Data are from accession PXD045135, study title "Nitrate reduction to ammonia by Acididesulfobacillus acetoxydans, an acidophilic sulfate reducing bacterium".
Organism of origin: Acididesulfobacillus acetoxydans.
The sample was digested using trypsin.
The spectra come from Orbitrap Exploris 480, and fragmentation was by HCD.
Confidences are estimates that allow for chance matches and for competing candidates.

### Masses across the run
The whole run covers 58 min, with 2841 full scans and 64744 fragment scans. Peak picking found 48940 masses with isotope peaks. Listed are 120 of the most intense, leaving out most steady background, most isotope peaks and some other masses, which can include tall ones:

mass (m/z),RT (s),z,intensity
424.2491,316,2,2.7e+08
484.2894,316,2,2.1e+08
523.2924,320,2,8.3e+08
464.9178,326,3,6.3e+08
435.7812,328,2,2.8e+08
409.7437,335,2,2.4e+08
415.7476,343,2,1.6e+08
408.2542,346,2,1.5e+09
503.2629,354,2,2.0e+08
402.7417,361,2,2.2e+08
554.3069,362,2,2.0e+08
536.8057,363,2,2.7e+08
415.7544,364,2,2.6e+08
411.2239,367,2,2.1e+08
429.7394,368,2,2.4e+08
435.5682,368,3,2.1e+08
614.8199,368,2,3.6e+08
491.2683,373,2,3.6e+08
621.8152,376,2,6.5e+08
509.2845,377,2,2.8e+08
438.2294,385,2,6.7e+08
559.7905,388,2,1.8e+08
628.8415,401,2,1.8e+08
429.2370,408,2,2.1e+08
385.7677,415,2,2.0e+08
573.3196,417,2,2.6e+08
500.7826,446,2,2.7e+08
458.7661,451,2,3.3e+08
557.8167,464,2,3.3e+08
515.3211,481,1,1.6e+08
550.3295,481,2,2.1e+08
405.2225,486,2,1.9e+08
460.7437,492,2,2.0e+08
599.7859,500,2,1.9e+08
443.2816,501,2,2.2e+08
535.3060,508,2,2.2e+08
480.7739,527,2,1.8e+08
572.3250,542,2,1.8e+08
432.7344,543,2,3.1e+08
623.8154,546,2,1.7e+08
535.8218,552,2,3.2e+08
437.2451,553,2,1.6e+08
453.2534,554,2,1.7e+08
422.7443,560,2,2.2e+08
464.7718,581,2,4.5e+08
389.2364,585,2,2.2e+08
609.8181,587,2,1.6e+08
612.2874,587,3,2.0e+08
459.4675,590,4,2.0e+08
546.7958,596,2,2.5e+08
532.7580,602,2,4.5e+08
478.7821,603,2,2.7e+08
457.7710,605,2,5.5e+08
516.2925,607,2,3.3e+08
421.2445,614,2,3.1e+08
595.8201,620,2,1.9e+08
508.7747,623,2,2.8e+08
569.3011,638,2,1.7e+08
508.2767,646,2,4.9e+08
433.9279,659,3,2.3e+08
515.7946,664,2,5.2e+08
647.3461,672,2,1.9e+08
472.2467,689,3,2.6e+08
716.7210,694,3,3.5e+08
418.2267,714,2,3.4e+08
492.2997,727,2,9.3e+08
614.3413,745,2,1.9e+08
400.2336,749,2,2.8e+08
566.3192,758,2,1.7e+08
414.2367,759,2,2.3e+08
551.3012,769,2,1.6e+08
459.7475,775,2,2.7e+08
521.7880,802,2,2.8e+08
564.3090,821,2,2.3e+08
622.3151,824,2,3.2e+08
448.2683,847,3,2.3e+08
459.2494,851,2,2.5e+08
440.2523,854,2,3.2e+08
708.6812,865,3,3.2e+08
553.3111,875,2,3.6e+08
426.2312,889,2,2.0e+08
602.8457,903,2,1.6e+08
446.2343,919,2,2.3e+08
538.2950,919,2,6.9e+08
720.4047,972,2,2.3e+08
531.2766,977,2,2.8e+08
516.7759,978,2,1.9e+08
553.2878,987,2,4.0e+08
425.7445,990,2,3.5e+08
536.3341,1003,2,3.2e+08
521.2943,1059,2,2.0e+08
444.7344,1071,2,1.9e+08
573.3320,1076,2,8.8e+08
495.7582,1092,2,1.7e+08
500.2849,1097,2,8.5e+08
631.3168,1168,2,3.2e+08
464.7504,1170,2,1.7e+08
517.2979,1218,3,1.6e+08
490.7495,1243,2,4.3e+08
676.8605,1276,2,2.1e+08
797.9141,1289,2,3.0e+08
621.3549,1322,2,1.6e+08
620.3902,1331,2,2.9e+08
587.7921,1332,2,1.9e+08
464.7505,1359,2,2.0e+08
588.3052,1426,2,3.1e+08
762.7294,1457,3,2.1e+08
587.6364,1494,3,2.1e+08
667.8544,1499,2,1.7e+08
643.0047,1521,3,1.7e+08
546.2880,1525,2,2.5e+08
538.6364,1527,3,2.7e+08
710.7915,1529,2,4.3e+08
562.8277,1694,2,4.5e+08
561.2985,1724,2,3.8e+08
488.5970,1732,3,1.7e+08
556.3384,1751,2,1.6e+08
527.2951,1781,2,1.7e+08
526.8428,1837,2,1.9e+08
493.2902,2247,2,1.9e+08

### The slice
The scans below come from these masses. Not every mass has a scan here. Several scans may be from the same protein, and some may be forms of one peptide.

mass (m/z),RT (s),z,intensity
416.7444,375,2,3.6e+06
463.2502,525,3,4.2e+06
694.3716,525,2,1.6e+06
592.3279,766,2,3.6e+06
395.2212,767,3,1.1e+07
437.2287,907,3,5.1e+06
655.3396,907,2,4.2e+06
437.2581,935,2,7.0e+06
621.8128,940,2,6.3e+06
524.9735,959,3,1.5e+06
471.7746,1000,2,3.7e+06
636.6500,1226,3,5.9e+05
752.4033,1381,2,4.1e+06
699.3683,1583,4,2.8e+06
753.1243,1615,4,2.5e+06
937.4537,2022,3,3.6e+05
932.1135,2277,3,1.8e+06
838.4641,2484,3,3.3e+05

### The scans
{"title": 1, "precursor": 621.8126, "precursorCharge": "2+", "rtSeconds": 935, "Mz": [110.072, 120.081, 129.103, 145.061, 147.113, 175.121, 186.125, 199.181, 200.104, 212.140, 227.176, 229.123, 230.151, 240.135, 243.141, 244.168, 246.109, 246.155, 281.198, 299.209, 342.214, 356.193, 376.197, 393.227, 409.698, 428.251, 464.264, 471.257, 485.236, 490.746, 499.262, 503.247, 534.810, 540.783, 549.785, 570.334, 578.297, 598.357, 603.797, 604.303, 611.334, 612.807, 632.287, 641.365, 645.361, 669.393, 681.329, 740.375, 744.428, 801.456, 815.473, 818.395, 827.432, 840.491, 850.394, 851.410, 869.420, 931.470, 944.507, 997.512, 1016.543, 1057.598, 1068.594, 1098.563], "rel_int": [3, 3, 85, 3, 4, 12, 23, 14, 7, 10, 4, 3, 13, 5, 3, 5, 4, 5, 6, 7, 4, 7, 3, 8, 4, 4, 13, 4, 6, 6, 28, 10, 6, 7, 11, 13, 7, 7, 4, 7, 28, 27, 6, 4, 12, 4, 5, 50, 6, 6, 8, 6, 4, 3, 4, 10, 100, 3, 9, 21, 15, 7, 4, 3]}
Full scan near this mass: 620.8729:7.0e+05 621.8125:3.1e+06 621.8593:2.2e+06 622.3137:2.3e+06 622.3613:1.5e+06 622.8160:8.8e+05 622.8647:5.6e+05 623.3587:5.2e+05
Rank 1: SGTKEEFAFAR
Conf.: 0.99
Protein: Agmatinase (DEACI_0579, A0A8S0X3B3)
Fragment ions: 869.42: y7, 740.38: y6, 611.33: y5, 499.26: y8++, 612.81: prec-H2O++, 997.51: y8, 230.15: TK internal, 464.26: y4, 175.12: y1, 549.79: y9++, 503.25: b5, 212.14: TK-H2O internal, 851.41: y7-H2O, 393.23: y3, 578.30: y10++, 356.19: b4-H2O, 540.78: y9-H2O++, 632.29: b6, 485.24: b5-H2O, 490.75: y8-NH3++, 246.16: y2, 246.11: b3, 850.39: b8, 1098.56: y9, 145.06: b2, 376.20: y3-NH3, 120.08: imm F
Another precursor seems to contribute: GKIEAVGGKVEVG/2 at m/z 621.86, with 186.13: b2, 299.21: b3, 428.25: b4, 598.36: b6, 645.36: y7, 744.43: y8, 944.51: y10, 1057.60: y11

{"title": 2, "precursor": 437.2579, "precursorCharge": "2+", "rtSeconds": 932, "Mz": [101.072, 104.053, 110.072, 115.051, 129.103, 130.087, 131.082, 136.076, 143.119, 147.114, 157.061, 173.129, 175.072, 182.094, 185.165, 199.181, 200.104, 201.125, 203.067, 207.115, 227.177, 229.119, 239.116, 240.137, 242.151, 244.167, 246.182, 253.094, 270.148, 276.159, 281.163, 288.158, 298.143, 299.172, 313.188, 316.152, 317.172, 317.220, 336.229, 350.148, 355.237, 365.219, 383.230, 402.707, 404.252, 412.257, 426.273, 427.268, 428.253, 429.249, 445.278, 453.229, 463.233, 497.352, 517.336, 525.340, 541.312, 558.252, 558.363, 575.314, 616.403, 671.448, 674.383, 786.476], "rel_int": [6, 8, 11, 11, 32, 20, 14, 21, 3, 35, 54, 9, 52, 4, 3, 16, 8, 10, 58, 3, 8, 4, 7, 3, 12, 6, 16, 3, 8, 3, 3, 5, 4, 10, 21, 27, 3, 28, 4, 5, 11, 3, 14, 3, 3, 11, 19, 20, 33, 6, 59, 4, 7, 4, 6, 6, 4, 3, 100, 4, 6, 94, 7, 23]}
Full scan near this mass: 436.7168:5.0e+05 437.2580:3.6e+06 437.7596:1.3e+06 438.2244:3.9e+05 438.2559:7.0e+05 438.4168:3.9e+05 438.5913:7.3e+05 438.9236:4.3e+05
Rank 1: SDLIQAVK
Conf.: 0.99
Protein: Cystathionine beta-lyase protein involved in aluminum resistance (DEACI_2612, A0A8S0WZG9)
Fragment ions: 558.36: y5, 671.45: y6, 445.28: y4, 203.07: b2, 175.07: a2, 147.11: y1, 428.25: prec-H2O++, 129.10: y1-H2O, 317.22: y3, 316.15: b3, 786.48: y7, 313.19: IQA internal, 427.27: y4-H2O, 130.09: y1-NH3, 426.27: LIQA internal, 199.18: LI-CO internal, 246.18: y2, 242.15: IQ internal, 355.24: LIQ internal, 412.26: IQAV internal, 201.13: DL-CO internal, 299.17: QAV internal, 227.18: LI internal, 200.10: QA internal, 101.07: imm Q, 288.16: a3, 229.12: DL internal, 336.23: y6++, 298.14: b3-H2O

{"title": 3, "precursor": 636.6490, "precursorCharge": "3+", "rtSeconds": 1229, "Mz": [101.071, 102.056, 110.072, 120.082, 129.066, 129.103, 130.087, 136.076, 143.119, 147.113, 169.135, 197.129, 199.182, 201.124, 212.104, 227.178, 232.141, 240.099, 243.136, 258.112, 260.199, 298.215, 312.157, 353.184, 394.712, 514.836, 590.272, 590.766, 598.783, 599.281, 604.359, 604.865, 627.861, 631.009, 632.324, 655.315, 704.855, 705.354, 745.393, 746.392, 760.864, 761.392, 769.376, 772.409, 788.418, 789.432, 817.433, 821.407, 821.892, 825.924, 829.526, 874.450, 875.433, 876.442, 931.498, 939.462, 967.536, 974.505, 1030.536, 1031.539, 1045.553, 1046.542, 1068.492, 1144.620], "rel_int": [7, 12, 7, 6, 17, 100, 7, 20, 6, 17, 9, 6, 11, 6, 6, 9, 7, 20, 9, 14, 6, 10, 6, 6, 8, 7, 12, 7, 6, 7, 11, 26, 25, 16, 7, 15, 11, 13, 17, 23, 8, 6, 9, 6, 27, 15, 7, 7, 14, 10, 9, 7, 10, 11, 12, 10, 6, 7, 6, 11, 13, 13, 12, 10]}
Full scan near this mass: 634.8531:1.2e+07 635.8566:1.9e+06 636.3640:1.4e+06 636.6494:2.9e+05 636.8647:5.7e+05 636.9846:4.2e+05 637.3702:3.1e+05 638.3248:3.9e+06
Rank 1: EQLEVLQEGFEHNHAK
Conf.: 0.99
Protein: Cystathionine beta-lyase protein involved in aluminum resistance (DEACI_2612, A0A8S0WZG9)
Fragment ions: 129.10: y1-H2O, 240.10: b2-H2O, 147.11: y1, 655.32: y11++, 258.11: b2, 705.35: y12++ isotope, 102.06: a1, 1068.49: y9, 590.27: y10-NH3++, 704.86: y12++, 939.46: y8, 825.92: y14++, 769.38: y13++, 760.86: y13-NH3++, 130.09: y1-NH3, 599.28: y10++ isotope, 110.07: imm H, 101.07: imm Q, 201.12: y2-NH3, 120.08: imm F, 598.78: y10++, 353.18: b3-H2O

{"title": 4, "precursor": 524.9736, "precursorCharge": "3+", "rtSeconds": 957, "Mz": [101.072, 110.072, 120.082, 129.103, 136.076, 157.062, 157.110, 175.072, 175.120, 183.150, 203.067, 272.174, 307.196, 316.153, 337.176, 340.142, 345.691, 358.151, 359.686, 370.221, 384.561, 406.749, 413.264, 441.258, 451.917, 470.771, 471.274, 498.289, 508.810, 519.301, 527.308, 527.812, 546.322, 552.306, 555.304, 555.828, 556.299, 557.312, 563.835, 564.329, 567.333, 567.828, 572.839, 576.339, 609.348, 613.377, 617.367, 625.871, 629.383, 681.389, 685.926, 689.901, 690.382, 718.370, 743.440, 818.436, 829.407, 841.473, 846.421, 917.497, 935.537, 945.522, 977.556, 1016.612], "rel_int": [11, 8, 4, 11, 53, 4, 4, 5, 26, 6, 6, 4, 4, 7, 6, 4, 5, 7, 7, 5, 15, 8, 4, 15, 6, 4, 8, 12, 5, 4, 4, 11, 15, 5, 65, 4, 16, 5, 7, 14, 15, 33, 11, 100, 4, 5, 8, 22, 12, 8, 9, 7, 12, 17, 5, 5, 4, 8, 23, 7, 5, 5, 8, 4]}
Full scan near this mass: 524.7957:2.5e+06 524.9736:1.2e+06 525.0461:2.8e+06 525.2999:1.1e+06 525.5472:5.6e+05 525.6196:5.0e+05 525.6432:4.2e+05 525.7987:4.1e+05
Against scan 2, the neutral mass is about 699.40 Da heavier. Recurring here: that scan's b2 and b3. Shifted by that mass, divided by the ion's charge: that scan's y3 to 1016.61 (y9 here), y6++ to 685.93 (y12++ here).
Rank 1: SDLIQAVKLNSKEK
Conf.: 0.90
Protein: Cystathionine beta-lyase protein involved in aluminum resistance (DEACI_2612, A0A8S0WZG9)
Fragment ions: 564.33: y10-NH3++, 629.38: y11++, 101.07: imm Q, 129.10: y1-H2O, 572.84: y10++, 685.93: y12++, 316.15: b3, 563.84: y10-H2O++, 203.07: b2, 175.07: a2, 508.81: y9++, 743.44: y13++, 1016.61: y9, 519.30: prec-NH3+++
Another precursor seems to contribute: RVGGANYQVPIEVRPERR/4 at m/z 524.79, with 175.12: y1, 370.22: b4, 441.26: b5, 555.30: b6, 718.37: b7, 846.42: b8

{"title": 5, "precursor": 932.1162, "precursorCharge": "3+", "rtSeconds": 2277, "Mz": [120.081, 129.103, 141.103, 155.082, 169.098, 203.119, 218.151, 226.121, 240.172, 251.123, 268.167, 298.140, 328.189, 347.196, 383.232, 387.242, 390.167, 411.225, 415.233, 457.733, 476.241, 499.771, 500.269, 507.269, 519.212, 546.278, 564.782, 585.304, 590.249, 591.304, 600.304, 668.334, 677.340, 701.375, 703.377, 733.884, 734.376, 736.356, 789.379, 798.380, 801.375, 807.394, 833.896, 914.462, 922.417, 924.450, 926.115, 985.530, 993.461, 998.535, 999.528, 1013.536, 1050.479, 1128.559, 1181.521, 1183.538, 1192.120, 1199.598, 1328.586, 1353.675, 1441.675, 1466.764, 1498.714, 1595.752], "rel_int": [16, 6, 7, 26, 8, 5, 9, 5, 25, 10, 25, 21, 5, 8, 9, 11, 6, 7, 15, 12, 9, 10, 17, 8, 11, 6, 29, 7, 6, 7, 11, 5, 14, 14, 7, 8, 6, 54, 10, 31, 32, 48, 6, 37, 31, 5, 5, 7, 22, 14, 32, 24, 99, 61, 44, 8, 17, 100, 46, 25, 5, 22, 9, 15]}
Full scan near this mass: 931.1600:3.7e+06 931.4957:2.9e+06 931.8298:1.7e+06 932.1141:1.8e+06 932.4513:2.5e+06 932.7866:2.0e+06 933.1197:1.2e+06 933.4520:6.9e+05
Rank 1: AERDLSELVDAPGIFMGADAPYEEAK
Conf.: 0.99
Protein: Agmatinase (DEACI_0579, A0A8S0X3B3)
Fragment ions: 1199.60: b11, 1050.48: y10, 1128.56: b10, 736.36: y6, 807.39: y7, 1328.59: y12, 1181.52: y11, 914.46: b8, 801.38: b7, 922.42: y8, 798.38: y15++, 564.78: b10++, 155.08: PG internal, 268.17: PGI internal, 1353.68: b13, 1013.54: b9, 993.46: y9, 1466.76: b14, 120.08: imm F, 1595.75: y15, 677.34: b13++, 457.73: b8++, 600.30: b11++, 519.21: PYEE internal, 789.38: y7-H2O, 476.24: y4, 218.15: y2, 1498.71: y14, 507.27: b9++, 733.88: b14++, 347.20: y3, 169.10: AP internal, 591.30: b11-H2O++, 141.10: AP-CO internal, 585.30: b5, 590.25: PYEEA internal, 546.28: PGIFM internal, 833.90: y16++, 129.10: y1-H2O, 390.17: PYE internal, 926.12: prec-H2O+++, 668.33: b13-H2O++, 328.19: LVD internal, 1441.68: y13, 226.12: APG internal

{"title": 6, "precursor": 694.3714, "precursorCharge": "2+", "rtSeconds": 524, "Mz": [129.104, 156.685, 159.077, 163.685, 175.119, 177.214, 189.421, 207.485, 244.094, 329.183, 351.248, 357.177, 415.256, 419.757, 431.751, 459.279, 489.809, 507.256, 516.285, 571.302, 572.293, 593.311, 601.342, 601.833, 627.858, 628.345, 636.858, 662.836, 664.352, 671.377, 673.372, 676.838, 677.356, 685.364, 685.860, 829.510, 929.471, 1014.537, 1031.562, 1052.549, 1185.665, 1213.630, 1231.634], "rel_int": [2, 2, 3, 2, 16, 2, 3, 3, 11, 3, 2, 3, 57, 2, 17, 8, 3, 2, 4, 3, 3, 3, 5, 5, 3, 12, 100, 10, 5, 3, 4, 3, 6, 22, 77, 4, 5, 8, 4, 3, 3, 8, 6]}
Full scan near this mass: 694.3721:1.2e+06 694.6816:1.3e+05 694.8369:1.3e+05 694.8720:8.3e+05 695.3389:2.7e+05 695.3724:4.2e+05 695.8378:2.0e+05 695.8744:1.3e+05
Rank 1: DAGLSDIKEQRR
Conf.: 0.99
Protein: Cobalt ABC transporter, inner membrane subunit CbiQ (DEACI_1324, A0A8S0WX18)
Fragment ions: 636.86: y11++, 685.86: prec-NH3++, 415.26: y6++, 685.36: prec-H2O++, 175.12: y1, 628.35: y11-NH3++, 244.09: b3, 459.28: y3, 1014.54: y8-NH3, 1213.63: b11, 601.34: y10++, 929.47: b9, 1031.56: y8, 829.51: y6, 516.29: y8++, 357.18: b4, 329.18: a4, 571.30: y4-NH3, 627.86: y11-H2O++, 159.08: a2

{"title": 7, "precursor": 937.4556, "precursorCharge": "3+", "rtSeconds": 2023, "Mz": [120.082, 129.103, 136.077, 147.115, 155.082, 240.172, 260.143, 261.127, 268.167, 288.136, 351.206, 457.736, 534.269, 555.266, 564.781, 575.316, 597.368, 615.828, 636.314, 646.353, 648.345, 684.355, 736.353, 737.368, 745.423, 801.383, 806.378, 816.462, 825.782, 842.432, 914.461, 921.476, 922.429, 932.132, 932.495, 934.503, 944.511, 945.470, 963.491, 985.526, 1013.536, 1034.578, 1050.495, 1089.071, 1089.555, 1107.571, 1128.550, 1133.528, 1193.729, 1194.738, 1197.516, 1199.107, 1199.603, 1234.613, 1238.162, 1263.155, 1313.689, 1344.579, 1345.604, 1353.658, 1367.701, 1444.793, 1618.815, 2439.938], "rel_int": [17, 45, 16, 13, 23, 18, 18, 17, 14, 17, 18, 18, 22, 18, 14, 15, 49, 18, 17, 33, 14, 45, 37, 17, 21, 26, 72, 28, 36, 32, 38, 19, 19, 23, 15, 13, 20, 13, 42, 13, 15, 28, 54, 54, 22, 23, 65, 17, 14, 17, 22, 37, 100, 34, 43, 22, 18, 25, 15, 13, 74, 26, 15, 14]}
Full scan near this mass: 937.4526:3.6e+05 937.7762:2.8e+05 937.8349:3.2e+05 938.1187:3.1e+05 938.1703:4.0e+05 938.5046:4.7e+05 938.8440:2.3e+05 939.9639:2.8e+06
Against scan 5, this peptide measures about 16.02 Da heavier. Shared peaks include that scan's b9, b10, b10++, b11, b13, y6, y8 and y10. Shifted by that mass, divided by the ion's charge: scan 5's y11 to 1197.52, y12 to 1344.58, y15++ to 806.38.
Rank 1: AERDLSELVDAPGIFM[+15.9949]GADAPYEEAK
Conf.: 0.90
Protein: Agmatinase (DEACI_0579, A0A8S0X3B3)
Fragment ions: 1199.60: b11, 806.38: y15++, 1128.55: b10, 1050.50: y10, 129.10: y1-H2O, 914.46: b8, 736.35: y6, 801.38: b7, 1344.58: y12, 1197.52: y11, 922.43: y8, 457.74: b8++, 120.08: imm F, 136.08: imm Y, 1013.54: b9, 564.78: b10++, 268.17: PGI internal, 147.12: y1, 1353.66: b13
Another precursor seems to contribute: KESLTATMTPLGTLPYYQAVAQTAQK/3 at m/z 937.84, with 575.32: y5, 646.35: y6, 745.42: y7, 816.46: y8, 963.49: b9, 1367.70: y12

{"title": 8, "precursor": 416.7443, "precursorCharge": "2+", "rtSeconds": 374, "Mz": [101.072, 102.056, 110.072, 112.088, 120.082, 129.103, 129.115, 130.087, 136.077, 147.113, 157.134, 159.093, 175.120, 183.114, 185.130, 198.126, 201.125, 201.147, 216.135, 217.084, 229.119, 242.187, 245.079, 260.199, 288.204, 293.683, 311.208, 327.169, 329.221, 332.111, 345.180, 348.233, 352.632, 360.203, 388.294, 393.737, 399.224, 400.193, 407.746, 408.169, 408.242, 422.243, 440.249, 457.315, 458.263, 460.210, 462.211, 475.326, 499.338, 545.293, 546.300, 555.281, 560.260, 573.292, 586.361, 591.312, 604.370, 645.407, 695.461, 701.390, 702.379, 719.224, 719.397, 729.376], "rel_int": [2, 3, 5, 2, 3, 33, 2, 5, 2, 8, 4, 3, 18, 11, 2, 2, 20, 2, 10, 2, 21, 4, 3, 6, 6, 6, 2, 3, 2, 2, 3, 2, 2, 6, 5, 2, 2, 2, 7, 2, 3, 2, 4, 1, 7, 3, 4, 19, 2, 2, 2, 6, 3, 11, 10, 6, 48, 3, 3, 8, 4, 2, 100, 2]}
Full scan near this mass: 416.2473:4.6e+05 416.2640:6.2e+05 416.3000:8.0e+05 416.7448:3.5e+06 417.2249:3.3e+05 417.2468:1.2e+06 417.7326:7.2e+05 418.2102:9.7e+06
Rank 1: LDESKLK
Conf.: 0.99
Protein: Glycolate oxidase iron-sulfur subunit (DEACI_0107, A0A8S0WKM8)
Fragment ions: 719.40: y6, 604.37: y5, 129.10: y1-H2O, 229.12: b2, 201.13: a2, 475.33: y4, 573.29: b5, 216.14: SK internal, 586.36: y5-H2O, 701.39: y6-H2O, 147.11: y1, 458.26: ESKL internal, 555.28: b5-H2O, 293.68: y5-H2O++, 360.20: y6++, 260.20: y2, 388.29: y3, 130.09: y1-NH3, 242.19: y2-H2O, 460.21: DESK internal, 245.08: DE internal, 102.06: imm E, 345.18: ESK internal, 327.17: ESK-H2O internal, 329.22: SKL internal, 198.13: SK-H2O internal, 332.11: DES internal, 217.08: ES internal, 311.21: SKL-H2O internal, 545.29: a5, 457.32: y4-H2O

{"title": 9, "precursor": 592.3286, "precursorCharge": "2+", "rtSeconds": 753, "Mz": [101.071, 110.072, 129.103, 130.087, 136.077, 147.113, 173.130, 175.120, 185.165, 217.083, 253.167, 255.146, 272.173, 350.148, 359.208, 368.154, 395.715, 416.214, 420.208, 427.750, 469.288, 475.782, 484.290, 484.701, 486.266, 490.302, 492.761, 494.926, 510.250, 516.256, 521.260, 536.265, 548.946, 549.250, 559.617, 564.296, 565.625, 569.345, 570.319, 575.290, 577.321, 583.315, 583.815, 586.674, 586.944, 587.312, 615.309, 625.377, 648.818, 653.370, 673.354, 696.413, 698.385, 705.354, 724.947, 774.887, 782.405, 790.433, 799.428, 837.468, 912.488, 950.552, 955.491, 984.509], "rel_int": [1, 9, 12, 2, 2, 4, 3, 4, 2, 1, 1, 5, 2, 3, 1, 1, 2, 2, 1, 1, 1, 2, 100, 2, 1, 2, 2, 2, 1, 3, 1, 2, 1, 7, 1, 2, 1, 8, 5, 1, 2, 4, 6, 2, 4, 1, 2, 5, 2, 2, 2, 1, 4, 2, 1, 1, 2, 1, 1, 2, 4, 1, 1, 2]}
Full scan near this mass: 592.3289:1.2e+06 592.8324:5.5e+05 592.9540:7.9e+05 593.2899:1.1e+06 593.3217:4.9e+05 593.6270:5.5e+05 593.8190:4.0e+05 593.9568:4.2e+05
Rank 1: TDLREPLSPR
Conf.: 0.99
Protein: Glycolate oxidase iron-sulfur subunit (DEACI_0107, A0A8S0WKM8)
Fragment ions: 484.29: y8++, 569.35: y5, 583.82: prec-NH3++, 255.15: y2-NH3, 175.12: y1, 583.32: prec-H2O++, 912.49: b8, 698.39: y6, 272.17: y2, 615.31: b5, 475.78: y8-NH3++, 837.47: y7-NH3, 950.55: y8-NH3, 359.21: y3, 217.08: b2, 427.75: y7++, 486.27: b4

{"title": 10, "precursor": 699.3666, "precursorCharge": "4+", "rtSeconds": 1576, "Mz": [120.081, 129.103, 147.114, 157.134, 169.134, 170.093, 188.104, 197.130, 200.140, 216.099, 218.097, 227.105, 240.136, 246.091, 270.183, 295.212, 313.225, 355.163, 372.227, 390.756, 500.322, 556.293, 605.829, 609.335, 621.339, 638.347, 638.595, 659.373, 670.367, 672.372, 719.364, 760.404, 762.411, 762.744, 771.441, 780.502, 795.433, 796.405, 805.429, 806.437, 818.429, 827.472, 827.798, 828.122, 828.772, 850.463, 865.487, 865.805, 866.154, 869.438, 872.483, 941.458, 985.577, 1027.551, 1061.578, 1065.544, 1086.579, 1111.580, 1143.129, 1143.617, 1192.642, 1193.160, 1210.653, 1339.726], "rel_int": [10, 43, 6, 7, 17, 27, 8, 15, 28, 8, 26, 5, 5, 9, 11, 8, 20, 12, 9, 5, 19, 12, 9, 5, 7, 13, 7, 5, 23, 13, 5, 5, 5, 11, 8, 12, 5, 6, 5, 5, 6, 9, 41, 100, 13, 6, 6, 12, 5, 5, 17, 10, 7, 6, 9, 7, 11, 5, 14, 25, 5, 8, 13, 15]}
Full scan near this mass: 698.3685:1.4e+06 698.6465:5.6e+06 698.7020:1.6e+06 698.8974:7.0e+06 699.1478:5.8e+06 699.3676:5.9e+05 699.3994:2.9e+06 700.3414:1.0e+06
Rank 1: NMPAAEKPFLEQVPEQITVGDPQKK
Conf.: 0.90
Protein: Glycolate oxidase iron-sulfur subunit (DEACI_0107, A0A8S0WKM8)
Fragment ions: 129.10: y1-H2O, 218.10: a2, 670.37: y12++, 500.32: y4, 872.48: y8, 1339.73: y12, 672.37: y6, 355.16: PEQ internal, 120.08: imm F, 246.09: b2, 771.44: y7, 985.58: y9, 850.46: y23+++, 147.11: y1, 719.36: b13-H2O++, 240.14: PAA internal

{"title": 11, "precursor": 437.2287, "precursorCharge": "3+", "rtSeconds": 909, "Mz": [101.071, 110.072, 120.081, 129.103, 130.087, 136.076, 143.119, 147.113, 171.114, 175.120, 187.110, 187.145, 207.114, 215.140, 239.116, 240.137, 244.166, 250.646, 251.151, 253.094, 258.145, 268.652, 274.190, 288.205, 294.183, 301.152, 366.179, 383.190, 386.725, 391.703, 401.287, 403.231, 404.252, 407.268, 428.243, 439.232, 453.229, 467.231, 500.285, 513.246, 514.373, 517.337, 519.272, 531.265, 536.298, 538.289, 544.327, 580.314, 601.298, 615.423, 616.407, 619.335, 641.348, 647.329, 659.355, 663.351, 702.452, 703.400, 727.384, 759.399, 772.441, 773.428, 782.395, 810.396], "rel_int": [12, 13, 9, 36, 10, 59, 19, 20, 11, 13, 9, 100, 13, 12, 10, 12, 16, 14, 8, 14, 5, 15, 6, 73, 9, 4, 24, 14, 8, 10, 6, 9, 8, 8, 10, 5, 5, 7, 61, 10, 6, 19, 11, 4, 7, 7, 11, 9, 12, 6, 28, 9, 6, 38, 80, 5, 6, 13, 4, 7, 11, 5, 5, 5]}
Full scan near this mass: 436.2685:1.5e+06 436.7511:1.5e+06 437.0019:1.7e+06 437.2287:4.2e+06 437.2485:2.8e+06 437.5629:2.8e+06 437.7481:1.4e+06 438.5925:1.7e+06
Rank 1: SFRQQYPDLR
Conf.: 0.99
Protein: Agmatinase (DEACI_0579, A0A8S0X3B3)
Fragment ions: 288.21: y2, 500.29: y4, 136.08: imm Y, 647.33: b5, 250.65: y4++, 207.11: a2, 175.12: y1, 101.07: imm Q, 519.27: b4, 120.08: imm F, 403.23: y3, 619.34: a5, 538.29: y8++, 663.35: y5, 810.40: b6, 782.40: a6
Another precursor seems to contribute: TIDHLFK/2 at m/z 437.25, with 147.11: y1, 215.14: b2, 294.18: y2, 407.27: y3, 467.23: b4, 544.33: y4, 580.31: b5, 659.36: y5, 727.38: b6, 772.44: y6

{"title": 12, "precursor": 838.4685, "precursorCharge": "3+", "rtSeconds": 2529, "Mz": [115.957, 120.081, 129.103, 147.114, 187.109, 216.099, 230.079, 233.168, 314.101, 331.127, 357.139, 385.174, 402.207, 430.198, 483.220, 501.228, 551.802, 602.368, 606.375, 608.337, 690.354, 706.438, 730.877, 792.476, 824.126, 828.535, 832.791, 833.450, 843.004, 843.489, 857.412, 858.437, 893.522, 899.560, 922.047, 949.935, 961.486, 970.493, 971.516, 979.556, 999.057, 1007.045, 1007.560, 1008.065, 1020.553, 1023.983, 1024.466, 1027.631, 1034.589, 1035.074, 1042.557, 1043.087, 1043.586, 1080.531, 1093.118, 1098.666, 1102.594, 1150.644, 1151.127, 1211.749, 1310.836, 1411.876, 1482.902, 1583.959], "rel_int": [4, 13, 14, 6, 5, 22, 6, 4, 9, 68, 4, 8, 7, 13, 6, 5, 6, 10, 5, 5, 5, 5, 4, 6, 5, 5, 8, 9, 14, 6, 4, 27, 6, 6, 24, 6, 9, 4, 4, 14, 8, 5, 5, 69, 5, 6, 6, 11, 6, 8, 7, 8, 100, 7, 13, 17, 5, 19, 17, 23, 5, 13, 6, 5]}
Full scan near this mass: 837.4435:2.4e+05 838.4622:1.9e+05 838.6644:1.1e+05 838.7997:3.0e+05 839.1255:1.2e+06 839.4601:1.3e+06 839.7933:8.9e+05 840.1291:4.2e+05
Rank 1: SLAGQKVVGFDLVEVLPALDASER
Conf.: 0.90
Protein: Agmatinase (DEACI_0579, A0A8S0X3B3)
Fragment ions: 858.44: y8, 120.08: imm F, 1093.12: y20++, 832.79: prec-NH3+++, 551.80: b11++, 1102.59: b11, 1020.55: y19-NH3++, 608.34: b12++, 690.35: y6, 971.52: y9
Another precursor seems to contribute: TNDVAGDGTTTATVLAQAIIREGLK/3 at m/z 839.12, with 147.11: y1, 216.10: b2, 331.13: b3, 430.20: b4, 602.37: y5, 828.54: y7, 1027.63: y9, 1098.67: y10, 1211.75: y11, 1411.88: y13, 1482.90: y14, 1583.96: y15

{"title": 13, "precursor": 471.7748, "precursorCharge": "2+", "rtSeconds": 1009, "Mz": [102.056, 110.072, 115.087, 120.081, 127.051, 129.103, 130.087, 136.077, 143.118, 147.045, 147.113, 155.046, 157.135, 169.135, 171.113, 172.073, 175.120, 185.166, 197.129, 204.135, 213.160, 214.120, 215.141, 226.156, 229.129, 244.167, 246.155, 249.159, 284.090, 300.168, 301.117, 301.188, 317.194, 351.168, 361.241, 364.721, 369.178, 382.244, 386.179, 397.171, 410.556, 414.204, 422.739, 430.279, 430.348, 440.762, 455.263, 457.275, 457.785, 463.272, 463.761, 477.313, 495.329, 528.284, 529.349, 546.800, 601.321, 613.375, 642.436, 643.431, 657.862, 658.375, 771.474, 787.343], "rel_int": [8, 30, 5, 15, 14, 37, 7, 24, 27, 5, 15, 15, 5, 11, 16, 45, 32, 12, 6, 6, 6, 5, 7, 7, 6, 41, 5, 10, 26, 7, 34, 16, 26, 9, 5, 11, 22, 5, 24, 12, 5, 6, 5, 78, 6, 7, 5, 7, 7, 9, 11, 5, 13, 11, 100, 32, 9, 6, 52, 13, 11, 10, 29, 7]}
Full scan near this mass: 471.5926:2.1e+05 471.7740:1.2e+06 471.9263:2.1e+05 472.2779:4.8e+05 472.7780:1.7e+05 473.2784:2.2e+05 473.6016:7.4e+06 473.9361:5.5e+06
Rank 1: GNELVLAAR
Conf.: 0.99
Protein: Glycolate oxidase iron-sulfur subunit (DEACI_0107, A0A8S0WKM8)
Fragment ions: 529.35: y5, 430.28: y4, 642.44: y6, 172.07: b2, 301.12: b3, 175.12: y1, 771.47: y7, 284.09: b3-NH3, 317.19: y3, 155.05: b2-NH3, 397.17: b4-NH3, 185.17: LV-CO internal, 102.06: imm E, 300.17: y3-NH3, 229.13: y2-NH3, 213.16: LV internal, 414.20: b4, 246.16: y2

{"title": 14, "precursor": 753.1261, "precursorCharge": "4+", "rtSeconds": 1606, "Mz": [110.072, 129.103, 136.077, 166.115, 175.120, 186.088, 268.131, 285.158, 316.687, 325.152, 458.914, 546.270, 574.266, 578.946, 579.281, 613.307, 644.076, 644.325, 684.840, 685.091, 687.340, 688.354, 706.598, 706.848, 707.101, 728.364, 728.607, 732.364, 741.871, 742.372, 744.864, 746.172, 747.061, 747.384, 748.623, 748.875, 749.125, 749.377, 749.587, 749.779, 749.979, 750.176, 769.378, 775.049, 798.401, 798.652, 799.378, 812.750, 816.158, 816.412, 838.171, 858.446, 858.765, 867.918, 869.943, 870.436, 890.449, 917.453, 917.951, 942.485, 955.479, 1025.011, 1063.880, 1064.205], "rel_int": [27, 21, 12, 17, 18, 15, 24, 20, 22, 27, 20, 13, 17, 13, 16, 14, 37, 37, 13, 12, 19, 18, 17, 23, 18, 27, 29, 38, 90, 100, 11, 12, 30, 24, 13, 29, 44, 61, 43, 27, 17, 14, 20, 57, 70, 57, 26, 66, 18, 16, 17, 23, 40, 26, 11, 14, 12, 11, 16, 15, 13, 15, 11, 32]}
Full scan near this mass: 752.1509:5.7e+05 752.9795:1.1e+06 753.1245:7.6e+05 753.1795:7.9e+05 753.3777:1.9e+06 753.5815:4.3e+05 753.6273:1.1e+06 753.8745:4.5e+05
Rank 1: VSSYHLQGSNGYGLGDAGRETLDRVMAR
Conf.: 0.90
Protein: Cystathionine beta-lyase protein involved in aluminum resistance (DEACI_2612, A0A8S0WZG9)
Fragment ions: 812.75: y23+++, 749.38: prec-NH3++++ 2nd isotope, 775.05: y22+++, 749.13: prec-NH3++++ isotope, 732.36: b14++, 748.88: prec-NH3++++, 110.07: imm H, 747.38: y6, 706.85: y26++++ isotope, 316.69: y5++, 458.91: y12+++, 687.34: b6, 175.12: y1, 707.10: y26++++ 2nd isotope, 706.60: y26++++, 574.27: b5, 684.84: y25++++, 748.62: prec-H2O++++, 546.27: a5, 685.09: y25++++ isotope, 136.08: imm Y

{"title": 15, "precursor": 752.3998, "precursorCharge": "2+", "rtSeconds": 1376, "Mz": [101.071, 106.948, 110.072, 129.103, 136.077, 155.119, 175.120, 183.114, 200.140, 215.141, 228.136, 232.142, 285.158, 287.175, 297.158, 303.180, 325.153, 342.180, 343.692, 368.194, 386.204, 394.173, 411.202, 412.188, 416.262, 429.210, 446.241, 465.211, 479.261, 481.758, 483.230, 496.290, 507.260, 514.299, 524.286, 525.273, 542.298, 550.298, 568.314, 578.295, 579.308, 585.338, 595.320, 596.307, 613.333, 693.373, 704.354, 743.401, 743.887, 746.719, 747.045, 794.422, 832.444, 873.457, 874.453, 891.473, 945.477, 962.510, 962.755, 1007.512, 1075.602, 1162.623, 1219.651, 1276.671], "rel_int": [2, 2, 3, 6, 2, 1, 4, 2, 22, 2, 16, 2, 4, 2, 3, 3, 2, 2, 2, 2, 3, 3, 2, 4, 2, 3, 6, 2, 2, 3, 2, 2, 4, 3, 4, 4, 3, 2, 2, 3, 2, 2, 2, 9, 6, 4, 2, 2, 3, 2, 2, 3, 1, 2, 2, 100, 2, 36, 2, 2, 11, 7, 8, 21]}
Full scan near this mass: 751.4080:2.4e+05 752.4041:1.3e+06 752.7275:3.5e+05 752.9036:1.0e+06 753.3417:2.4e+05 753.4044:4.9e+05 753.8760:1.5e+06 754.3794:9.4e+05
Rank 1: NLGGSLAPTGGYIAGR
Conf.: 0.99
Protein: Cystathionine beta-lyase protein involved in aluminum resistance (DEACI_2612, A0A8S0WZG9)
Fragment ions: 891.47: y9, 962.51: y10, 200.14: a2, 1276.67: y14, 228.14: b2, 1075.60: y11, 596.31: b7-NH3, 1219.65: y13, 1162.62: y12, 446.24: y9++, 613.33: b7, 524.29: b6-H2O, 412.19: b5-NH3, 285.16: b3, 175.12: y1, 693.37: y7, 525.27: b6-NH3, 481.76: y10++, 542.30: b6, 743.89: prec-NH3++, 303.18: y3, 429.21: b5, 794.42: y8, 514.30: a6, 136.08: imm Y, 342.18: b4, 874.45: y9-NH3, 325.15: b4-NH3, 232.14: y2, 416.26: y4, 743.40: prec-H2O++, 585.34: a7, 595.32: b7-H2O, 411.20: b5-H2O, 945.48: y10-NH3, 873.46: y9-H2O

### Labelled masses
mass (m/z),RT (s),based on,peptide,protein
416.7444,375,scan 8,LDESKLK,Glycolate oxidase iron-sulfur subunit (A0A8S0WKM8)
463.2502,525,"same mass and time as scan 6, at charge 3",DAGLSDIKEQRR,"Cobalt ABC transporter, inner membrane subunit CbiQ (A0A8S0WX18)"
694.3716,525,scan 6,DAGLSDIKEQRR,"Cobalt ABC transporter, inner membrane subunit CbiQ (A0A8S0WX18)"
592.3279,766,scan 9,TDLREPLSPR,Glycolate oxidase iron-sulfur subunit (A0A8S0WKM8)
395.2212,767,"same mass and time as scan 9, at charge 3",TDLREPLSPR,Glycolate oxidase iron-sulfur subunit (A0A8S0WKM8)
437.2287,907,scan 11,SFRQQYPDLR,Agmatinase (A0A8S0X3B3)
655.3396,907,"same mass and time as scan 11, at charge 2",SFRQQYPDLR,Agmatinase (A0A8S0X3B3)
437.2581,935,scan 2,SDLIQAVK,Cystathionine beta-lyase protein involved in aluminum resistance (A0A8S0WZG9)
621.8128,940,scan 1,SGTKEEFAFAR,Agmatinase (A0A8S0X3B3)
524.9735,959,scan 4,SDLIQAVKLNSKEK,Cystathionine beta-lyase protein involved in aluminum resistance (A0A8S0WZG9)
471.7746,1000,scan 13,GNELVLAAR,Glycolate oxidase iron-sulfur subunit (A0A8S0WKM8)
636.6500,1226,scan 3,EQLEVLQEGFEHNHAK,Cystathionine beta-lyase protein involved in aluminum resistance (A0A8S0WZG9)
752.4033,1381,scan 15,NLGGSLAPTGGYIAGR,Cystathionine beta-lyase protein involved in aluminum resistance (A0A8S0WZG9)
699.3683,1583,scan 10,NMPAAEKPFLEQVPEQITVGDPQKK,Glycolate oxidase iron-sulfur subunit (A0A8S0WKM8)
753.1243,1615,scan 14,VSSYHLQGSNGYGLGDAGRETLDRVMAR,Cystathionine beta-lyase protein involved in aluminum resistance (A0A8S0WZG9)
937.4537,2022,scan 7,AERDLSELVDAPGIFM[+15.9949]GADAPYEEAK,Agmatinase (A0A8S0X3B3)
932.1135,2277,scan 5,AERDLSELVDAPGIFMGADAPYEEAK,Agmatinase (A0A8S0X3B3)
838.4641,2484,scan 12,SLAGQKVVGFDLVEVLPALDASER,Agmatinase (A0A8S0X3B3)

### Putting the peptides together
- Scans 1, 5, 7, 11 and 12: 4 peptides of Agmatinase (DEACI_0579, A0A8S0X3B3). These scans cover residues 2-27, 125-134, 178-188 and 250-273 of its 290 residues.
- Scans 2, 3, 4, 14 and 15: 5 peptides of Cystathionine beta-lyase protein involved in aluminum resistance (DEACI_2612, A0A8S0WZG9). These scans cover residues 29-44, 54-81, 239-254 and 325-338 of its 425 residues.
- Scans 8, 9, 10 and 13: 4 peptides of Glycolate oxidase iron-sulfur subunit (DEACI_0107, A0A8S0WKM8). These scans cover residues 29-38, 81-89, 147-171 and 292-298 of its 415 residues.